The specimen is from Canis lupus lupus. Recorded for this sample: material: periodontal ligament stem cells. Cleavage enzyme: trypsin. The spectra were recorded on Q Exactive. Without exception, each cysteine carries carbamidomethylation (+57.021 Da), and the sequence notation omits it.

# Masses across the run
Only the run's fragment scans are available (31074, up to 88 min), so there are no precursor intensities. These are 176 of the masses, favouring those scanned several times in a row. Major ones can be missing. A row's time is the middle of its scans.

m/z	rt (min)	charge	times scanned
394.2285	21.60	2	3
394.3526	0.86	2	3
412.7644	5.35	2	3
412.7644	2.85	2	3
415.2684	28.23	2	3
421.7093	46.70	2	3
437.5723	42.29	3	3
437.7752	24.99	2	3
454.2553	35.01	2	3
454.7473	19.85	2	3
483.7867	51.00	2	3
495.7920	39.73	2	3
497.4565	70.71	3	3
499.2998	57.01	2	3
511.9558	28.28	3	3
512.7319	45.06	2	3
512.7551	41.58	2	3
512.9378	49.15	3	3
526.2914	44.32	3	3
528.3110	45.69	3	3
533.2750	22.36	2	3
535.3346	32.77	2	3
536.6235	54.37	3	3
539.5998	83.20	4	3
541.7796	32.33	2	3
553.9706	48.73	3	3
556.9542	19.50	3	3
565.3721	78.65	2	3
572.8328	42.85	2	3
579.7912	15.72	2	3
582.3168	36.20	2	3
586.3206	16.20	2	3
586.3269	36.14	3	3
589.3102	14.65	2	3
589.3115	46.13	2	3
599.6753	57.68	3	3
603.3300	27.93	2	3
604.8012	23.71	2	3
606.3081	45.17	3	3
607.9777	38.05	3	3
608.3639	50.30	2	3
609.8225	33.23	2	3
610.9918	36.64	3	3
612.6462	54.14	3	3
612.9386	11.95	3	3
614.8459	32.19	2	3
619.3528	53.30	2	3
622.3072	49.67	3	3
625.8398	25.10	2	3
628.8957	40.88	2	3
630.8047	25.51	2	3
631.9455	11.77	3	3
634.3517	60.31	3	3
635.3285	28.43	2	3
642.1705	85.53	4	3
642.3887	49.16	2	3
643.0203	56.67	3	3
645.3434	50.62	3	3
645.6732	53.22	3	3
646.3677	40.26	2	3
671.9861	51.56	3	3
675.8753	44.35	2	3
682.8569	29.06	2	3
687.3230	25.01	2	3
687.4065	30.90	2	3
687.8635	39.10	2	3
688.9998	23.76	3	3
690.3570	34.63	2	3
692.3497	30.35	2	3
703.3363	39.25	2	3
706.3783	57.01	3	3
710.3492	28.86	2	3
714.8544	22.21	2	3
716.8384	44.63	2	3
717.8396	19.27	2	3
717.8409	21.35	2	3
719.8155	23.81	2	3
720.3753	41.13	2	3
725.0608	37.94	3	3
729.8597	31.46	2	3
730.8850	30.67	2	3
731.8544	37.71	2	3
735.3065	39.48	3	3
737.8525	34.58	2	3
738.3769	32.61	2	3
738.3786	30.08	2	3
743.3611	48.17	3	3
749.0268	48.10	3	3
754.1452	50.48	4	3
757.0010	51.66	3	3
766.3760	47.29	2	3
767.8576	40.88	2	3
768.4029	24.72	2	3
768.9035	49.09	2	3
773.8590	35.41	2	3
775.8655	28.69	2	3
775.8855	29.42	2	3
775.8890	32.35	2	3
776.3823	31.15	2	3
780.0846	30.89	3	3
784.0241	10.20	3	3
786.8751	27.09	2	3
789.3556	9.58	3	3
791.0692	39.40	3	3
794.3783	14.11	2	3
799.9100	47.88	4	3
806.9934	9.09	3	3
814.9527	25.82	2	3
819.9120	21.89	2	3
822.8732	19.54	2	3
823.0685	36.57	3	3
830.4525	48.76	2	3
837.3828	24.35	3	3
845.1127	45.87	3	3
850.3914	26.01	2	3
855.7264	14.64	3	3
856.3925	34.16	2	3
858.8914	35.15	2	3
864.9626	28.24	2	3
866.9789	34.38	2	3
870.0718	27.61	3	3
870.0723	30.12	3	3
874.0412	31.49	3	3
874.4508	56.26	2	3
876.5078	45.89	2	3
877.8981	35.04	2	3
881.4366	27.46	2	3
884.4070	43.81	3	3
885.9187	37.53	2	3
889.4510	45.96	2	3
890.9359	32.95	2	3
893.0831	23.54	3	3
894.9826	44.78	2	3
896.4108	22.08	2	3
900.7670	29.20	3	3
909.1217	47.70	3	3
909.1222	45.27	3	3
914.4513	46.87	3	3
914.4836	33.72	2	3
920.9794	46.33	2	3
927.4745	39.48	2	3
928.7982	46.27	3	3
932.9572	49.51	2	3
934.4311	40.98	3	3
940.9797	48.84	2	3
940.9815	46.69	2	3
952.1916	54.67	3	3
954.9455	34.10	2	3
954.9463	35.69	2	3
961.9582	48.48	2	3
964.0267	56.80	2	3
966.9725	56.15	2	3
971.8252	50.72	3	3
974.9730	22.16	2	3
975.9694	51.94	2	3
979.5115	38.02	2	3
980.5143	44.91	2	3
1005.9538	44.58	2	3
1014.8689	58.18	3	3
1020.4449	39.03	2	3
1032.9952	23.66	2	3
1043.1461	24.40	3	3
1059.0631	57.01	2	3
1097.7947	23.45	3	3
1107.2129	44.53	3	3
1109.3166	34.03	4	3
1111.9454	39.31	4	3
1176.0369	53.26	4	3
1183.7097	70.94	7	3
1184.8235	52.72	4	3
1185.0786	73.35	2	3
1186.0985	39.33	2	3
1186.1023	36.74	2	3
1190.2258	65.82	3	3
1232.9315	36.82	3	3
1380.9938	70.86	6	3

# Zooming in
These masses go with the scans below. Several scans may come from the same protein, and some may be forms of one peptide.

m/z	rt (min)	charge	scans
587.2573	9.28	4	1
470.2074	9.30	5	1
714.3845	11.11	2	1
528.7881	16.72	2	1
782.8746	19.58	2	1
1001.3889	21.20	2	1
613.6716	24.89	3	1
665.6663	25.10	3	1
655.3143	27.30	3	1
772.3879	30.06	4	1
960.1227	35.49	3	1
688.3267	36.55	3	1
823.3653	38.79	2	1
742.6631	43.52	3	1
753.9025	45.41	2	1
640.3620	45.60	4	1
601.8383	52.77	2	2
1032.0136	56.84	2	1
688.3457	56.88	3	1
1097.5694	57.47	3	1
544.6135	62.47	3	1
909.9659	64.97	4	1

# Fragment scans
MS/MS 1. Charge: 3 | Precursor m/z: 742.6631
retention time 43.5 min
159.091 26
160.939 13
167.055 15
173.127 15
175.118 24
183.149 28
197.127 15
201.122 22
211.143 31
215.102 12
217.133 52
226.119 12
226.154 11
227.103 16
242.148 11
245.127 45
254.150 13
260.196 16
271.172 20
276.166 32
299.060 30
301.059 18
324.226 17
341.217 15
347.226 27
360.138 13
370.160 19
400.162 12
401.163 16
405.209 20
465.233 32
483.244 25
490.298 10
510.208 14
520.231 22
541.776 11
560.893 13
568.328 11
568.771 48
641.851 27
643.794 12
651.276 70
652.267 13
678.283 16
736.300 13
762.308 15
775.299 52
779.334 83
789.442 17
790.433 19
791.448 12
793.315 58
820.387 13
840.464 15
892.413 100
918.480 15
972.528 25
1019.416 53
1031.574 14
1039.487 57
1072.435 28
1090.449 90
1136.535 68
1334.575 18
Leading candidate: ETYHFDPEAPFLQMDETR [99%]
Protein: Alpha-mannosidase (MAN2A2, A0A8I3RQC8)
Peak identities:
ion	m/z
y1	175.118
internal-PF-CO	217.133
internal-PE	227.103
internal-LQ	242.148
internal-PF	245.127
y2	276.166
internal-HFD	400.162
y3	405.209
b8++	510.208
y4	520.231
y9++	568.771
y5	651.276
b5	678.283
y6-NH3	762.308
b6-H2O	775.299
y6	779.334
b6	793.315
y7	892.413
b8	1019.416
y8	1039.487
b9-H2O	1072.435
b9	1090.449
y9	1136.535
b11	1334.575

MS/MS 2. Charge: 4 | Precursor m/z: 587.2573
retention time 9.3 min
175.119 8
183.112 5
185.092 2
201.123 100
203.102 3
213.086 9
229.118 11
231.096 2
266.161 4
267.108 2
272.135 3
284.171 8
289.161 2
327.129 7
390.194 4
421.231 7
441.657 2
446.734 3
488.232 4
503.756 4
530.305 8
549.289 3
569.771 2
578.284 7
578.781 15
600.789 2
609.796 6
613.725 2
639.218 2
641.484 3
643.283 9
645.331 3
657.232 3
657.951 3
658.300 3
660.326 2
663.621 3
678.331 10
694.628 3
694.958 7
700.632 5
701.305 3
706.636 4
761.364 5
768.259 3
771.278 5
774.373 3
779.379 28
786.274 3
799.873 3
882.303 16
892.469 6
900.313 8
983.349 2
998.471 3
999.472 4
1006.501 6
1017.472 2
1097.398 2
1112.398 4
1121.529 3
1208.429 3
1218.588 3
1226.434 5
Leading candidate: DIETCEHENPDNLTEQHHK [99%]
Protein: Uncharacterized protein (LOC100688321, A0A8C0PT96)
Peak identities:
ion	m/z
internal-PD-CO	185.092
a2	201.123
internal-ET-CO	203.102
internal-PD	213.086
b2	229.118
internal-ET	231.096
y2-H2O	266.161
internal-EH	267.108
y2	284.171
internal-NPD	327.129
y6++	390.194
y3	421.231
y7++	446.734
y8++	503.756
y4	549.289
y10-H2O++	600.789
y10++	609.796
y11-NH3++	658.300
y5-H2O	660.326
y16+++	663.621
y5	678.331
y17+++	706.636
y6-H2O	761.364
y6	779.379
y13++	799.873
y7	892.469
y8	1006.501
y9	1121.529
y10	1218.588

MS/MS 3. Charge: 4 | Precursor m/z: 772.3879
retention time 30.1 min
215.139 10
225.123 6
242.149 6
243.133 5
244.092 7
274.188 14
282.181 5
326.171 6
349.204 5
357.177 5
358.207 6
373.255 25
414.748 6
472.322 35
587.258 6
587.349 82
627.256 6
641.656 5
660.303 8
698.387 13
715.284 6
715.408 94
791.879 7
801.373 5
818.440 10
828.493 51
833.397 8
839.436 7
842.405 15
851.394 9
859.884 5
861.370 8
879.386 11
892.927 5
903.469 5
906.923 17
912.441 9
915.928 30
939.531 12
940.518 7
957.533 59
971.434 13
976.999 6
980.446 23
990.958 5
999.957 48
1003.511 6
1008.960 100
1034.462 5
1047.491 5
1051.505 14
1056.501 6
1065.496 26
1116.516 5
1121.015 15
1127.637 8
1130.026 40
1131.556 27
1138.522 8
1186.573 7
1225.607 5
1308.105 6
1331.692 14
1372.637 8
Leading candidate: EGLEESPHPRPLEETEEGIELQDVVVR [90%]
Protein: Uncharacterized protein (LOC100688321, A0A8C0PT96)
Peak identities:
ion	m/z
internal-LE-CO	215.139
internal-LE-H2O	225.123
internal-LQ	242.149
internal-LE	243.133
internal-QD	244.092
y2	274.188
y6-H2O++	349.204
internal-LQD	357.177
y6++	358.207
y3	373.255
y7++	414.748
y4	472.322
y5	587.349
b6-H2O	627.256
y6-NH3	698.387
y6	715.408
b14-H2O++	791.879
y7	828.493
b15-H2O++	842.405
b15++	851.394
b8-H2O	861.370
b8	879.386
b16-H2O++	906.923
b16++	915.928
y8-H2O	939.531
y8-NH3	940.518
y8	957.533
b17-H2O++	971.434
b17++	980.446
b18-H2O++	999.957
b18++	1008.960
b19-H2O++	1056.501
b19++	1065.496
b20-H2O++	1121.015
y10	1127.637
b20++	1130.026
b21++	1186.573
b23++	1308.105

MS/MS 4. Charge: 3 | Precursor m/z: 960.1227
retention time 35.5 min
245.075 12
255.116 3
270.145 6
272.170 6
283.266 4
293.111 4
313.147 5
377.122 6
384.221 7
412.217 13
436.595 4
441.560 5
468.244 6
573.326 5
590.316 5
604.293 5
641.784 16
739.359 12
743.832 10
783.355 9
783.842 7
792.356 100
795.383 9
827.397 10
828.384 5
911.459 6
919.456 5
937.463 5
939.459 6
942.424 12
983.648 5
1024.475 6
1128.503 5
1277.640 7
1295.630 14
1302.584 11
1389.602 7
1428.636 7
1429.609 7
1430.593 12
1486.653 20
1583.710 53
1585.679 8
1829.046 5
Leading candidate: APSGVPETPTSVTAPPSSSWDTYYQPR [99%]
Protein: Phosphatidylserine lipase ABHD16A (ABHD16A, A0A8C0MGY6)
Peak identities:
ion	m/z
internal-TAP	270.145
y2	272.170
b4	313.147
a5	384.221
b5	412.217
b8	739.359
y12++	743.832
y13-H2O++	783.355
y13-NH3++	783.842
y13++	792.356
y6	827.397
b10-H2O	919.456
b10	937.463
y7	942.424
b11	1024.475
y8	1128.503
b14-H2O	1277.640
b14	1295.630
y10	1302.584
y11	1389.602
y12	1486.653
y13	1583.710

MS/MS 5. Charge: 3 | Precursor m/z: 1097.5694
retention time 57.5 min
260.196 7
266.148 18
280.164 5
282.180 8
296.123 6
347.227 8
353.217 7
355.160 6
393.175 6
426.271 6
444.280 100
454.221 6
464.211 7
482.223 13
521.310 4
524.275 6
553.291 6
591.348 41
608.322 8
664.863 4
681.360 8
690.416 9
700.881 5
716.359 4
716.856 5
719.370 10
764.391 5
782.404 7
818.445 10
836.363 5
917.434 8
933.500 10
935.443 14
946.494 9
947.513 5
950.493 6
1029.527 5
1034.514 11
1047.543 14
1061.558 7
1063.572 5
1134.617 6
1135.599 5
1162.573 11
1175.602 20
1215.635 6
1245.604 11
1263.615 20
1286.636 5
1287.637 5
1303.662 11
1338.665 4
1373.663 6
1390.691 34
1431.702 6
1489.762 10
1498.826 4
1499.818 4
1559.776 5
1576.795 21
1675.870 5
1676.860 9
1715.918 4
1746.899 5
Leading candidate: ESPPAPEQVVQTPALAVSVSQNQNEVFPSLK [99%]
Protein: Uncharacterized protein (LOC100688321, A0A8C0PT96)
Peak identities:
ion	m/z
y2	260.196
internal-PPA	266.148
internal-PAL	282.180
b3-H2O	296.123
y3	347.227
internal-PALA	353.217
internal-PEQ	355.160
b4-H2O	393.175
y4-H2O	426.271
y4	444.280
b5-H2O	464.211
b5	482.223
y5	591.348
y6	690.416
b9-H2O	917.434
y8	933.500
b9	935.443
b10	1034.514
y9	1061.558
b11	1162.573
y10	1175.602
b12-H2O	1245.604
b12	1263.615
y11-NH3	1286.636
y11-NH3 M+1	1287.637
y11	1303.662
y12-NH3	1373.663
y12	1390.691
b14	1431.702
y13	1489.762
y14-NH3	1559.776
y14	1576.795
y15	1675.870
y15 M+1	1676.860
y16	1746.899

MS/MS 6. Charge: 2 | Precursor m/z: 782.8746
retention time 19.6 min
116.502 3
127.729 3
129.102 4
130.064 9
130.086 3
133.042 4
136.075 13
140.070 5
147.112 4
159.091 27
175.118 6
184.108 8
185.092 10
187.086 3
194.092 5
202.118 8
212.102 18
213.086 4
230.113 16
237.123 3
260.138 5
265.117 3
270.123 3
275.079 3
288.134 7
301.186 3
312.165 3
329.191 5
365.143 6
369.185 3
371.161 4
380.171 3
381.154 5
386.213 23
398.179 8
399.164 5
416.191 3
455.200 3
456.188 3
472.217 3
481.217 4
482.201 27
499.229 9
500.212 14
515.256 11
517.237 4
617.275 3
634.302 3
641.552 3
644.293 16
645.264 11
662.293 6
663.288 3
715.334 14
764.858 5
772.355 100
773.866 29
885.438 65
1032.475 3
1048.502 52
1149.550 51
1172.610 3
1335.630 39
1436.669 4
Leading candidate: QTWTYLGAEEGPGR [99%]
Protein: Terpene cyclase/mutase family member (LSS, A0A8C0TBN9)
Peak identities:
ion	m/z
immonium Y	136.075
immonium W	159.091
y1	175.118
a2	202.118
b2-H2O	212.102
b2-NH3	213.086
b2	230.113
internal-TY-CO	237.123
internal-TW-CO	260.138
internal-TY	265.117
internal-TW-H2O	270.123
internal-TW	288.134
y3-NH3	312.165
y3	329.191
y4-NH3	369.185
y4	386.213
b3-H2O	398.179
b3-NH3	399.164
b3	416.191
b4-H2O	499.229
b4-NH3	500.212
y5	515.256
b4	517.237
y6	644.293
b5-H2O	662.293
y7	715.334
y8	772.355
p-H2O++	773.866
y9	885.438
b9-H2O	1032.475
y10	1048.502
y11	1149.550
y12	1335.630
y13	1436.669

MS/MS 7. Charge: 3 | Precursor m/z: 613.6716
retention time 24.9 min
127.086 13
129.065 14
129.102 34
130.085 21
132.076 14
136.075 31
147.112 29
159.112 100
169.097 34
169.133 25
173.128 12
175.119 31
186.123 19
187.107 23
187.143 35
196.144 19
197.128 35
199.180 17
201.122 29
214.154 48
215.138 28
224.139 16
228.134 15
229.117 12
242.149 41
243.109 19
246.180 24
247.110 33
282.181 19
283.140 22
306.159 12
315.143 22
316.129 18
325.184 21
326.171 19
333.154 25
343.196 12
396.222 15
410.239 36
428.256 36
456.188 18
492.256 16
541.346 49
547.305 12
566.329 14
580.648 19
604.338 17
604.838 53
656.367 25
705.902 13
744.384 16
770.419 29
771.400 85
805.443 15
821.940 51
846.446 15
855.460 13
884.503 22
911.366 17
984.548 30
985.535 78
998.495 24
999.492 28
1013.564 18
Leading candidate: SVNQSLLELHK(carb)LATDK [40%]
Protein: Ferritin heavy chain (FTH1, Q95MP7), if the peptide is right
Peak identities:
ion	m/z
y1-H2O	129.102
y1-NH3	130.085
y1	147.112
a2	159.112
b2-H2O	169.097
b2	187.107
b3-H2O	283.140
y5	547.305
y12++	705.902
y7	855.460
b9	984.548

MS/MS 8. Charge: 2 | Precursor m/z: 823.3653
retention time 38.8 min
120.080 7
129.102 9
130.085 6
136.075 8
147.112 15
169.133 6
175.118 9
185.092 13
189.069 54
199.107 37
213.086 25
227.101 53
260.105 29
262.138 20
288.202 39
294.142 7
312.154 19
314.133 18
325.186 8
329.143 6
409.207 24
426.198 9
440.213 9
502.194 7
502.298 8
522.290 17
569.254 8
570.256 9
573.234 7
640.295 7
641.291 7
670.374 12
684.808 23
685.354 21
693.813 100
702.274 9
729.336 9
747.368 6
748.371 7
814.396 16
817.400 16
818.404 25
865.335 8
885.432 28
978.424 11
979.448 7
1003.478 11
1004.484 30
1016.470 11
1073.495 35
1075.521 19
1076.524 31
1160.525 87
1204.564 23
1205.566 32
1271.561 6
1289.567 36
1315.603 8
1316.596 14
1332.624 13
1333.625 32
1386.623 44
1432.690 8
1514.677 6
Leading candidate: MGAPESGMAEYLFDK [99%]
Protein: Ferritin heavy chain (FTH1, Q95MP7)
Peak identities:
ion	m/z
immonium F	120.080
y1-H2O	129.102
y1-NH3	130.085
immonium Y	136.075
y1	147.112
b2	189.069
internal-PE-CO	199.107
internal-PE	227.101
b3	260.105
y2	262.138
internal-PES	314.133
y3	409.207
internal-PESGM	502.194
y4	522.290
b6	573.234
y12-H2O++	684.808
y5	685.354
y12++	693.813
y13++	729.336
y6	814.396
y7	885.432
y8	1016.470
y9	1073.495
y10	1160.525
y11-H2O	1271.561
y11	1289.567
y12	1386.623
y14	1514.677

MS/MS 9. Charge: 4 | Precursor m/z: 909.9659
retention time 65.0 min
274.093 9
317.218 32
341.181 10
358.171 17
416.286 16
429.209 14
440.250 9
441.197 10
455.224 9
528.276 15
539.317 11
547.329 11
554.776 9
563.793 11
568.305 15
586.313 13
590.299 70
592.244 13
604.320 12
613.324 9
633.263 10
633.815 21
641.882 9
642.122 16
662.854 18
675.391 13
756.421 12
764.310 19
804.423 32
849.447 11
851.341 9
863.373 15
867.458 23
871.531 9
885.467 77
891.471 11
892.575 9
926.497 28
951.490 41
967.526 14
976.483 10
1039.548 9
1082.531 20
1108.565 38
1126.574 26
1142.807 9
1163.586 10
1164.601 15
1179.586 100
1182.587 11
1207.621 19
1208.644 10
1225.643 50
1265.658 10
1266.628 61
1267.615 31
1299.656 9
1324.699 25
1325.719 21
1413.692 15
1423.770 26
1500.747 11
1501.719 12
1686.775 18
Leading candidate: IGTSGGIGLEPGSVVVTQQAVDASFSPMFEQMVLGK [99%]
Protein: Uridine phosphorylase 1 (A0A8C0N3G5)
Peak identities:
ion	m/z
y3	317.218
b4-H2O	341.181
internal-TQQ	358.171
y4	416.286
internal-TQQA	429.209
internal-PGSVV	440.250
b6-H2O	455.224
internal-PGSVVV	539.317
y5	547.329
b7-H2O	568.305
b7	586.313
y10++	590.299
y11++	633.815
y6	675.391
b9	756.421
internal-PMFEQM	764.310
y7	804.423
b10-H2O	867.458
b10	885.467
y8	951.490
b12	1039.548
y9	1082.531
b13-H2O	1108.565
b13	1126.574
y10	1179.586
b14-H2O	1207.621
b14	1225.643
y11	1266.628
y24++	1299.656
b15	1324.699
y12	1413.692
b16	1423.770
y13	1500.747
y15	1686.775

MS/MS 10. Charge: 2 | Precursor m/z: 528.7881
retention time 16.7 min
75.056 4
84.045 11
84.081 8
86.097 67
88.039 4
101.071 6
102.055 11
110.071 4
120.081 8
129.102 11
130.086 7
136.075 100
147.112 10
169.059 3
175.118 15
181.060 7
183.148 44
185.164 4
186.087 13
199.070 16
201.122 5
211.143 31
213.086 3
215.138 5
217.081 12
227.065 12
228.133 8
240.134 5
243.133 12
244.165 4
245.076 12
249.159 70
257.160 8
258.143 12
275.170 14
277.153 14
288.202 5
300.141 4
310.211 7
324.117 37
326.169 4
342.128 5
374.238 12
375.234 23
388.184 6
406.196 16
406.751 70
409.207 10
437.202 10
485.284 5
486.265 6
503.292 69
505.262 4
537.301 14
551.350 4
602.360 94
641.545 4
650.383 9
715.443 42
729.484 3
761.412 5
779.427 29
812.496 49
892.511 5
Leading candidate: EDPLVQSLR [99%]
Protein: Terpene cyclase/mutase family member (LSS, A0A8C0TBN9)
Peak identities:
ion	m/z
immonium E-H2O	84.045
immonium L/I	86.097
immonium D	88.039
immonium Q	101.071
a1	102.055
y1	175.118
internal-PL-CO	183.148
internal-SL	201.122
internal-PL	211.143
internal-DP	213.086
a2	217.081
b2-H2O	227.065
internal-VQ	228.133
b2	245.076
y2	288.202
internal-PLV	310.211
b3-H2O	324.117
internal-DPL	326.169
b3	342.128
y3	375.234
y7++	406.751
b4-H2O	437.202
y4-H2O	485.284
y4-NH3	486.265
y4	503.292
y5	602.360
y6	715.443
y7	812.496

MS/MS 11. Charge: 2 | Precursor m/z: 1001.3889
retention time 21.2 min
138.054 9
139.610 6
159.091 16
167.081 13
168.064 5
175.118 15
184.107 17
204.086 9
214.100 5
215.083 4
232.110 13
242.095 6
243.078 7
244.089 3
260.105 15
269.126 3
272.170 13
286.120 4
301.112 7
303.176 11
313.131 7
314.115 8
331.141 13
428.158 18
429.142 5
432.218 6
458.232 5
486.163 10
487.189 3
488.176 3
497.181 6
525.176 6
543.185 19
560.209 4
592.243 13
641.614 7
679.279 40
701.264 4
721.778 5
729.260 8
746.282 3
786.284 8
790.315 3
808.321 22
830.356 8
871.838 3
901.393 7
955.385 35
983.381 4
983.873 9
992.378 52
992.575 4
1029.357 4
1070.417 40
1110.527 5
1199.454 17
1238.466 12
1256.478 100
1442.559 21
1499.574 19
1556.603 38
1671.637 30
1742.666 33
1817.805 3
Leading candidate: QMADGGWGEDFESCEQR [99%]
Protein: Terpene cyclase/mutase family member (LSS, A0A8C0TBN9)
Peak identities:
ion	m/z
immonium W	159.091
y1	175.118
a2	232.110
b2-H2O	242.095
b2-NH3	243.078
internal-ADG	244.089
b2	260.105
internal-ADGG	301.112
y2	303.176
b3-H2O	313.131
b3-NH3	314.115
b3	331.141
b4-H2O	428.158
b4-NH3	429.142
y3	432.218
b5-NH3	486.163
internal-WGED	488.176
b6-NH3	543.185
b6	560.209
y4	592.243
y5	679.279
y11++	721.778
b7-NH3	729.260
b7	746.282
b8-NH3	786.284
y6-H2O	790.315
y6	808.321
y15++	871.838
y7	955.385
p-H2O++	992.378
b10-H2O	1029.357
y8	1070.417
y9	1199.454
y10-H2O	1238.466
y10	1256.478
y11	1442.559
y12	1499.574
y13	1556.603
y14	1671.637
y15	1742.666

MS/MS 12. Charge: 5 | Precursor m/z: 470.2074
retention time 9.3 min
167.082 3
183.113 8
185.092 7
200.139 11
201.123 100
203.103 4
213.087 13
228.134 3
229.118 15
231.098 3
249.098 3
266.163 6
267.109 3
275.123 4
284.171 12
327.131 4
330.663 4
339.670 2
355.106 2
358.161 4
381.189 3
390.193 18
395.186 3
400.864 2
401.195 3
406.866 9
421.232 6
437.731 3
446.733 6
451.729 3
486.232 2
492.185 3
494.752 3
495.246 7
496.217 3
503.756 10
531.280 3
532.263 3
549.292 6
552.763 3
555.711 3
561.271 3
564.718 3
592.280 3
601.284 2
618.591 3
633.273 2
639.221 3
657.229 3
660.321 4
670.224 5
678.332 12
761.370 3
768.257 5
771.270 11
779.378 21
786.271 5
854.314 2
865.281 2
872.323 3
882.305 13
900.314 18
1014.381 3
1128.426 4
Leading candidate: DIETCEHENPDNLTEQHHK via the M+1 peak [99%]
Protein: Uncharacterized protein (LOC100688321, A0A8C0PT96)
Peak identities:
ion	m/z
internal-PD-CO	185.092
internal-NL-CO	200.139
a2	201.123
internal-ET-CO	203.103
internal-PD	213.087
internal-NL	228.134
b2	229.118
internal-ET	231.098
internal-EH-H2O	249.098
y2-H2O	266.163
internal-EH	267.109
internal-HH	275.123
y2	284.171
internal-NPD	327.131
y5-H2O++	330.663
y5++	339.670
b3	358.161
y6-H2O++	381.189
y6++	390.193
y10+++	406.866
y3	421.232
y7-H2O++	437.731
y7++	446.733
y8-H2O++	494.752
y8-NH3++	495.246
internal-TEQH	496.217
y8++	503.756
y4-H2O	531.280
y4-NH3	532.263
y4	549.292
b9-H2O++	555.711
y9++	561.271
b9++	564.718
y10-NH3++	601.284
y5-H2O	660.321
y5	678.332
y6-H2O	761.370
y6	779.378
b8	1014.381
b9	1128.426

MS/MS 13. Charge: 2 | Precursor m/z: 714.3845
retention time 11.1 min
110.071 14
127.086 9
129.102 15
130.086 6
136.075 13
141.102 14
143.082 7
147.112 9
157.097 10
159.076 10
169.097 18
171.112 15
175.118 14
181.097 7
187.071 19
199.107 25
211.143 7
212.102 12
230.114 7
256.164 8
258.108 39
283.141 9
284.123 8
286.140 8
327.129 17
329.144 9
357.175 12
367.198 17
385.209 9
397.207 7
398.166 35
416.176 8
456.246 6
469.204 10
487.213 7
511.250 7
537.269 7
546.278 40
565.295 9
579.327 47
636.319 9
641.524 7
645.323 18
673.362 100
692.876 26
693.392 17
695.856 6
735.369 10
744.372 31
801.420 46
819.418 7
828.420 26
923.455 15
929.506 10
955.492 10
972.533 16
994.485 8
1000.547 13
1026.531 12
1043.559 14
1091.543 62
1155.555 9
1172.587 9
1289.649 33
Leading candidate: no peptide assigned
Several fragments fit a peptide of similar m/z: ADAASAPAPTPTPAGDATPPTHK (3+), giving y1 147.112, b2 187.071, b3 258.108, b4 329.144, b5 416.176, b6 487.213, y5 579.327, y9 923.455, y11 1091.543, y13 1289.649

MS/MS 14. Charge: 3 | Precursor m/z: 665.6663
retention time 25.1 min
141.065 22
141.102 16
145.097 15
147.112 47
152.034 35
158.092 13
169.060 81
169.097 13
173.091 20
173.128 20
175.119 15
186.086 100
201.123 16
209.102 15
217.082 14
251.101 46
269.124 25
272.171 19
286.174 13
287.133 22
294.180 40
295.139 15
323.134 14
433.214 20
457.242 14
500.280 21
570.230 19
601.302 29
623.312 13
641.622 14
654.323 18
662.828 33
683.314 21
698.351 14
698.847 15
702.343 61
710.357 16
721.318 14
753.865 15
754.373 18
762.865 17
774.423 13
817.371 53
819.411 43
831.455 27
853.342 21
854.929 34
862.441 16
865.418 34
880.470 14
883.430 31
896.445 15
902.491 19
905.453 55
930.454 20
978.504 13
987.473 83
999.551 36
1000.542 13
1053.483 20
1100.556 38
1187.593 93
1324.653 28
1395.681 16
Leading candidate: GQTALEAHSLGLDTGSYFK [99%]
Protein: Terpene cyclase/mutase family member (LSS, A0A8C0TBN9)
Peak identities:
ion	m/z
internal-TA-CO	145.097
y1	147.112
a2	158.092
b2-NH3	169.060
internal-TA	173.091
internal-SL-CO	173.128
b2	186.086
internal-SL	201.123
internal-AH	209.102
internal-DT	217.082
internal-SY	251.101
b3-H2O	269.124
internal-TAL	286.174
b3	287.133
y2	294.180
y3	457.242
y5	601.302
y12-NH3++	654.323
y12++	662.828
y13++	698.351
y13++ M+1	698.847
y6	702.343
y14-H2O++	753.865
y14-H2O++ M+1	754.373
y14++	762.865
y7	817.371
y15++	819.411
y16++	854.929
y17-H2O++	896.445
y17++	905.453
y8	930.454
y9	987.473
y10	1100.556
y11	1187.593
y12	1324.653
y13	1395.681

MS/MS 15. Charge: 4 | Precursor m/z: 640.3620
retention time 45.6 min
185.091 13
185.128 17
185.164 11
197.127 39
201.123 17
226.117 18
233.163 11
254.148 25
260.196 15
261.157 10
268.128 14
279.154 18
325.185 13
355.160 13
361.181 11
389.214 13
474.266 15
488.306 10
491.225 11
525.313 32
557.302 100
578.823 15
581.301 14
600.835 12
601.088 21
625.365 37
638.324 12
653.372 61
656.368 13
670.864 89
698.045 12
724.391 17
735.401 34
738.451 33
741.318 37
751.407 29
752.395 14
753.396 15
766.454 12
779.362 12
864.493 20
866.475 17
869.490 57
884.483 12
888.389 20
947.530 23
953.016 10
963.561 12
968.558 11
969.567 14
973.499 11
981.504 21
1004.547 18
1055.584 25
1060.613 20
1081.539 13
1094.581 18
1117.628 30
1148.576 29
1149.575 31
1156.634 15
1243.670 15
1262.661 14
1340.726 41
Leading candidate: VGPVLSVSHGIGIPSTSVMLHEVIK via the M+2 peak [98%]
Protein: Uridine phosphorylase 1 (A0A8C0N3G5)
Peak identities:
ion	m/z
b3	254.148
y2	260.196
y4	488.306
y10++	578.823
y23++++	600.835
y23++++ M+1	601.088
y5	625.365
y12++	670.864
y21+++	735.401
y6	738.451
y7	869.490
y18++	953.016
y8	968.558
y8 M+1	969.567
y9	1055.584
y10	1156.634
y11	1243.670
y12	1340.726

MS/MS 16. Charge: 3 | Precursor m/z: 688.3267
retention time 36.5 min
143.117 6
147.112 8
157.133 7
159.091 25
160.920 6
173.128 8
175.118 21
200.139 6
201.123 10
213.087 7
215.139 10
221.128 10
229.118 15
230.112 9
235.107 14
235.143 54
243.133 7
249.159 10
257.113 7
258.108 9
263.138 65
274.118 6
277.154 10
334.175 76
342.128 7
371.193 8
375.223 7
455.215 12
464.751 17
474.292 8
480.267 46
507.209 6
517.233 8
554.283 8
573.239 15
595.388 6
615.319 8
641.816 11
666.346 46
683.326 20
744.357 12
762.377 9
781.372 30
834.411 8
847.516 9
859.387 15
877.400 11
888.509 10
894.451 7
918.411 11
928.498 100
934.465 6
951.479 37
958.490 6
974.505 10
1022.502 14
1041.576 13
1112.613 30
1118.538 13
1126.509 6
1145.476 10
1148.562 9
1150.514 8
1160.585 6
Leading candidate: QELYVEDYAGIDWPAHR via the M+1 peak [99%]
Protein: Terpene cyclase/mutase family member (LSS, A0A8C0TBN9)
Peak identities:
ion	m/z
immonium W	159.091
y1	175.118
a2	230.112
b2	258.108
b3	371.193
y4	480.267
internal-YVED	507.209
b4-NH3	517.233
b5-H2O	615.319
y5	666.346
b6-H2O	744.357
y6	781.372
b7-H2O	859.387
b7	877.400
y7	894.451
y8	951.479
b10-H2O	1150.514

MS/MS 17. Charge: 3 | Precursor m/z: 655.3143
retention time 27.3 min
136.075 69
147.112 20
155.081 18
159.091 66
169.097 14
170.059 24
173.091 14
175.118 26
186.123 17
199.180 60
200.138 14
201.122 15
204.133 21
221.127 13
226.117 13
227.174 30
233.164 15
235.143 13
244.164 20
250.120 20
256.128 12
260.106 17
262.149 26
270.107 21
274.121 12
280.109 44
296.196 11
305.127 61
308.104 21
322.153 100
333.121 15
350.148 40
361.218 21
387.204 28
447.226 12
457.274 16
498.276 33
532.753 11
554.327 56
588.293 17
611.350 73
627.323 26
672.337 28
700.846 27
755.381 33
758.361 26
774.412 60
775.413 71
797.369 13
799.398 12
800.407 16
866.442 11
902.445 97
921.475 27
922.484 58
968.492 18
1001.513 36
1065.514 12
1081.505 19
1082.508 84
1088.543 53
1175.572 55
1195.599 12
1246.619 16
Leading candidate: WYVDGPASSVFQEHVSR [99%]
Protein: Terpene cyclase/mutase family member (LSS, A0A8C0TBN9)
Peak identities:
ion	m/z
immonium Y	136.075
internal-GP	155.081
immonium W	159.091
internal-PA	169.097
y1	175.118
internal-GPA	226.117
internal-PAS	256.128
y2	262.149
internal-DGP	270.107
a2	322.153
b2	350.148
y3	361.218
y4	498.276
y10++	588.293
y5	627.323
y12++	672.337
y13++	700.846
y6	755.381
y14++	758.361
y7	902.445
y8	1001.513
y9	1088.543
y10	1175.572
y11	1246.619
Likely also present: ILCFYGPPGVGK (2+), giving y1 147.112, y2 204.133, b2 227.174, b3 387.204, y5 457.274, y6 554.327, y7 611.350, y8 774.412, y9 921.475, y10 1081.505

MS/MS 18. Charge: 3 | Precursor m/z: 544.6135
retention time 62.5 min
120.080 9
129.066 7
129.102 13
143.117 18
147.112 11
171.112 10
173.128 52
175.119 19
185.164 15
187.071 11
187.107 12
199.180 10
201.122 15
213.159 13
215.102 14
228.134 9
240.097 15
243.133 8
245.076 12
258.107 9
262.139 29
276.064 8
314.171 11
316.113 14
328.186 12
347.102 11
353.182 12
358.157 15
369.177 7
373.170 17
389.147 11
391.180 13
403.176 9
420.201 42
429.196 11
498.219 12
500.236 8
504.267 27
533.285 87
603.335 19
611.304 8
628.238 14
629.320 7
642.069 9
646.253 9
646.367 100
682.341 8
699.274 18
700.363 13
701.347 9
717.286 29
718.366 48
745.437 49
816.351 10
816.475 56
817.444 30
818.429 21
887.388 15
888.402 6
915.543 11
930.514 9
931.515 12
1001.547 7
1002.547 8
Leading candidate: EQLCDAVAVLLNMR [99%]
Protein: Terpene cyclase/mutase family member (LSS, A0A8C0TBN9)
Peak identities:
ion	m/z
internal-AV-CO	143.117
internal-AV	171.112
y1	175.119
internal-VL-CO	185.164
internal-DA	187.071
internal-VL	213.159
internal-LN	228.134
b2-H2O	240.097
b2	258.107
internal-CD	276.064
internal-CDA	347.102
b3-H2O	353.182
internal-LCD	389.147
y3-NH3	403.176
y3	420.201
y4	533.285
b5-H2O	628.238
b5	646.253
y5	646.367
b6-H2O	699.274
b6	717.286
y6	745.437
b7	816.351
y7	816.475
b8	887.388
y8	915.543
Likely also present: SLADELALVDVLEDK (3+), giving y1 147.112, b2 201.122, y2 262.139, y3 391.180, y4 504.267, y5 603.335, y8 930.514, y9 1001.547

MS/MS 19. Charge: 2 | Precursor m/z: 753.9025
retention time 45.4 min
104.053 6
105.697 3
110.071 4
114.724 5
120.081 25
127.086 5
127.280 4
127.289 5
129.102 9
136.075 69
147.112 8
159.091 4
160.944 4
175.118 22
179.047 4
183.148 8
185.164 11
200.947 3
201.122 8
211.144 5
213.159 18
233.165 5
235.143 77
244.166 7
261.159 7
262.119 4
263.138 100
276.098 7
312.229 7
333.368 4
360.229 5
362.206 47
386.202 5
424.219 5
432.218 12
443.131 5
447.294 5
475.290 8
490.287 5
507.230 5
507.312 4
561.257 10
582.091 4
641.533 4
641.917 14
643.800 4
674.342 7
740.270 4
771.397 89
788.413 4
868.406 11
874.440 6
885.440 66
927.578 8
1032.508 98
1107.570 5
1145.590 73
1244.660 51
Leading candidate: YVVLFNPLEQER [99%]
Protein: Alpha-mannosidase (MAN2A2, A0A8I3RQC8)
Peak identities:
ion	m/z
immonium F	120.081
immonium Y	136.075
y1	175.118
internal-PL-CO	183.148
internal-VL-CO	185.164
internal-PL	211.144
internal-VL	213.159
internal-LF-CO	233.165
a2	235.143
internal-LF	261.159
internal-FN	262.119
b2	263.138
internal-VVL	312.229
internal-VLF	360.229
b3	362.206
y6++	386.202
y3	432.218
a4	447.294
b4	475.290
y4	561.257
y5	674.342
y6	771.397
y7-NH3	868.406
y7	885.440
y8	1032.508
y9	1145.590
y10	1244.660

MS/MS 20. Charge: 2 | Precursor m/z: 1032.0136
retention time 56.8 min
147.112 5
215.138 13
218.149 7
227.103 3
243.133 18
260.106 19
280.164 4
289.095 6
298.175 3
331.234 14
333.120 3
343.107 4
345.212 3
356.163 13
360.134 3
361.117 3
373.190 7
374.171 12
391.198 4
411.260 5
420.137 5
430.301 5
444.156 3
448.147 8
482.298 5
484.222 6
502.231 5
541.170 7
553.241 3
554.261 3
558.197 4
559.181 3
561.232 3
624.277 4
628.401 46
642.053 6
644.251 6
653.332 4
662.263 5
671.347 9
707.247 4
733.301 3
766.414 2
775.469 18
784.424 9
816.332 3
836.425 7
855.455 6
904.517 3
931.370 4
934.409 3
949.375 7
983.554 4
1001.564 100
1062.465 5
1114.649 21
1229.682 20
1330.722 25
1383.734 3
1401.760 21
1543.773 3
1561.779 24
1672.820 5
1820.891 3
Leading candidate: ELMQCATDLPEFPTVLAK [99%]
Protein: Uridine phosphorylase 1 (A0A8C0N3G5)
Peak identities:
ion	m/z
y1	147.112
a2	215.138
y2	218.149
internal-PE	227.103
b2	243.133
internal-MQ	260.106
internal-PTV-H2O	280.164
internal-QC	289.095
internal-PTV	298.175
y3	331.234
internal-CAT	333.120
b3-H2O	356.163
internal-QCA	360.134
internal-LMQ	373.190
b3	374.171
internal-PTVL	411.260
internal-MQC	420.137
y4	430.301
internal-CATD	448.147
internal-PTVLA	482.298
b4-H2O	484.222
b4	502.231
y6	628.401
b5-H2O	644.251
b5	662.263
b6	733.301
y7	775.469
b7-H2O	816.332
y15-H2O++	836.425
y8	904.517
b8-H2O	931.370
b8	949.375
y9-H2O	983.554
y9	1001.564
b9	1062.465
y10	1114.649
y11	1229.682
y12	1330.722
y13	1401.760
y14-H2O	1543.773
y14	1561.779
y15-NH3	1672.820
y16	1820.891

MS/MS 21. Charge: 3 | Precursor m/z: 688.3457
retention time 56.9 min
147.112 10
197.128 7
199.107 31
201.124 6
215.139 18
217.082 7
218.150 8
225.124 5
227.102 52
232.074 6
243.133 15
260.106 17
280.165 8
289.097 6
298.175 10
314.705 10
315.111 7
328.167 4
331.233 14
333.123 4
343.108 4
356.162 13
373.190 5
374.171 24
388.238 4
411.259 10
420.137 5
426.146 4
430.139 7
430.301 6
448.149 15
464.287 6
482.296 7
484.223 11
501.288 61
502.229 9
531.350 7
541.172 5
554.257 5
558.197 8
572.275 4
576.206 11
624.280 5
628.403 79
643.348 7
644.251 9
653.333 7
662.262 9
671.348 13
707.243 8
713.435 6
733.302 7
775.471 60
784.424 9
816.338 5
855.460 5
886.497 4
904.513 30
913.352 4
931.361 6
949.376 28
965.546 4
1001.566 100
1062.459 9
The same neutral mass as scan 20, in a different charge state and at about the same time. The peaks in common include scan 20's y1, y2, y3, y4, y6, y7, y8 and y9.
Leading candidate: ELMQCATDLPEFPTVLAK [99%]
Protein: Uridine phosphorylase 1 (A0A8C0N3G5)
Peak identities:
ion	m/z
y1	147.112
internal-PT	199.107
y2-NH3	201.124
a2	215.139
internal-TD	217.082
y2	218.150
b2-H2O	225.124
internal-PE	227.102
internal-CA	232.074
b2	243.133
internal-MQ	260.106
internal-PTV-H2O	280.165
internal-QC	289.097
internal-PTV	298.175
y6++	314.705
internal-CAT-H2O	315.111
y3	331.233
internal-CAT	333.123
b3-H2O	356.162
internal-LMQ	373.190
b3	374.171
y7++	388.238
internal-PTVL	411.259
internal-MQC	420.137
y4	430.301
internal-CATD	448.149
internal-PTVLA	482.296
b4-H2O	484.223
y9++	501.288
b4	502.229
y5	531.350
internal-PEFPT	572.275
y6	628.403
b5-H2O	644.251
b5	662.262
b6	733.302
y7	775.471
b7-H2O	816.338
y8-H2O	886.497
y8	904.513
b8-H2O	931.361
b8	949.376
y9	1001.566
b9	1062.459

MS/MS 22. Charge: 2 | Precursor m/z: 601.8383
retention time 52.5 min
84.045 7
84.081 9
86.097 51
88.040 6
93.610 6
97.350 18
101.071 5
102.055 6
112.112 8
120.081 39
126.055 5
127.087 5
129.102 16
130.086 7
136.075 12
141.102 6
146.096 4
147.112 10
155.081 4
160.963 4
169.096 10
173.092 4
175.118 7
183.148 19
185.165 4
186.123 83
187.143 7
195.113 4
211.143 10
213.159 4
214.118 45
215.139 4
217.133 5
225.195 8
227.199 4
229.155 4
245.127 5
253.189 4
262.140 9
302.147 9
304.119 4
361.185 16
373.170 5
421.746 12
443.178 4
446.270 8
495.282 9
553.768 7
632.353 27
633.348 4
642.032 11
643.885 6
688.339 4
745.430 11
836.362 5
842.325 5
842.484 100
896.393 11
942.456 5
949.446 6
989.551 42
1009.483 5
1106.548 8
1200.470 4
Leading candidate: NVFPIWTLGR [99%]
Protein: Terpene cyclase/mutase family member (LSS, A0A8C0TBN9)
Peak identities:
ion	m/z
immonium L/I	86.097
immonium F	120.081
y1	175.118
internal-PI-CO	183.148
a2	186.123
internal-TL-CO	187.143
internal-PI	211.143
b2	214.118
internal-TL	215.139
internal-FP-CO	217.133
internal-FP	245.127
b3	361.185
y7++	421.746
y4	446.270
y8++	495.282
y5	632.353
y6	745.430
y7	842.484
y8	989.551

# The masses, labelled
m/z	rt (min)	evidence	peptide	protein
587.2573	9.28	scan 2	DIETCEHENPDNLTEQHHK	Uncharacterized protein (A0A8C0PT96)
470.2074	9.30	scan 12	DIETCEHENPDNLTEQHHK via the M+1 peak	Uncharacterized protein (A0A8C0PT96)
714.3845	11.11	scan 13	unknown	-
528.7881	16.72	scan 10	EDPLVQSLR	LSS
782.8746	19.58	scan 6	QTWTYLGAEEGPGR	LSS
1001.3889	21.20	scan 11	QMADGGWGEDFESCEQR	LSS
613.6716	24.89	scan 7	SVNQSLLELHK(carb)LATDK (only a guess)	FTH1, if the peptide is right
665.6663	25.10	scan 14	GQTALEAHSLGLDTGSYFK	LSS
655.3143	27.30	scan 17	WYVDGPASSVFQEHVSR	LSS
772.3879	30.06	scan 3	EGLEESPHPRPLEETEEGIELQDVVVR	Uncharacterized protein (A0A8C0PT96)
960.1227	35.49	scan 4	APSGVPETPTSVTAPPSSSWDTYYQPR	ABHD16A
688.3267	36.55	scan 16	QELYVEDYAGIDWPAHR via the M+1 peak	LSS
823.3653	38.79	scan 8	MGAPESGMAEYLFDK	FTH1
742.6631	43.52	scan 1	ETYHFDPEAPFLQMDETR	MAN2A2
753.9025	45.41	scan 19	YVVLFNPLEQER	MAN2A2
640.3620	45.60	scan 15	VGPVLSVSHGIGIPSTSVMLHEVIK via the M+2 peak	Uridine phosphorylase 1 (A0A8C0N3G5)
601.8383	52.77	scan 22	NVFPIWTLGR	LSS
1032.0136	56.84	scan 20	ELMQCATDLPEFPTVLAK	Uridine phosphorylase 1 (A0A8C0N3G5)
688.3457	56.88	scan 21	ELMQCATDLPEFPTVLAK	Uridine phosphorylase 1 (A0A8C0N3G5)
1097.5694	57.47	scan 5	ESPPAPEQVVQTPALAVSVSQNQNEVFPSLK	Uncharacterized protein (A0A8C0PT96)
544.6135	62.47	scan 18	EQLCDAVAVLLNMR	LSS
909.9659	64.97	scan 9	IGTSGGIGLEPGSVVVTQQAVDASFSPMFEQMVLGK	Uridine phosphorylase 1 (A0A8C0N3G5)

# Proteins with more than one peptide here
- Scans 1 and 19: 2 peptides of Alpha-mannosidase (MAN2A2, A0A8I3RQC8). These scans cover residues 612-629 and 649-660 of its 1205 residues.
- Scans 2, 3, 5 and 12: 3 peptides of Uncharacterized protein (LOC100688321, A0A8C0PT96). These scans cover residues 248-305 and 354-372 of its 424 residues.
- Scans 6, 10, 11, 14, 16, 17, 18 and 22: 8 peptides of Terpene cyclase/mutase family member (LSS, A0A8C0TBN9). These scans cover residues 34-66, 253-278, 349-365, 482-495, 624-640 and 710-719 of its 733 residues.
- Scans 9, 15, 20 and 21: 3 peptides of Uridine phosphorylase 1 (A0A8C0N3G5). These scans cover residues 231-255, 270-305 and 320-337 of its 600 residues.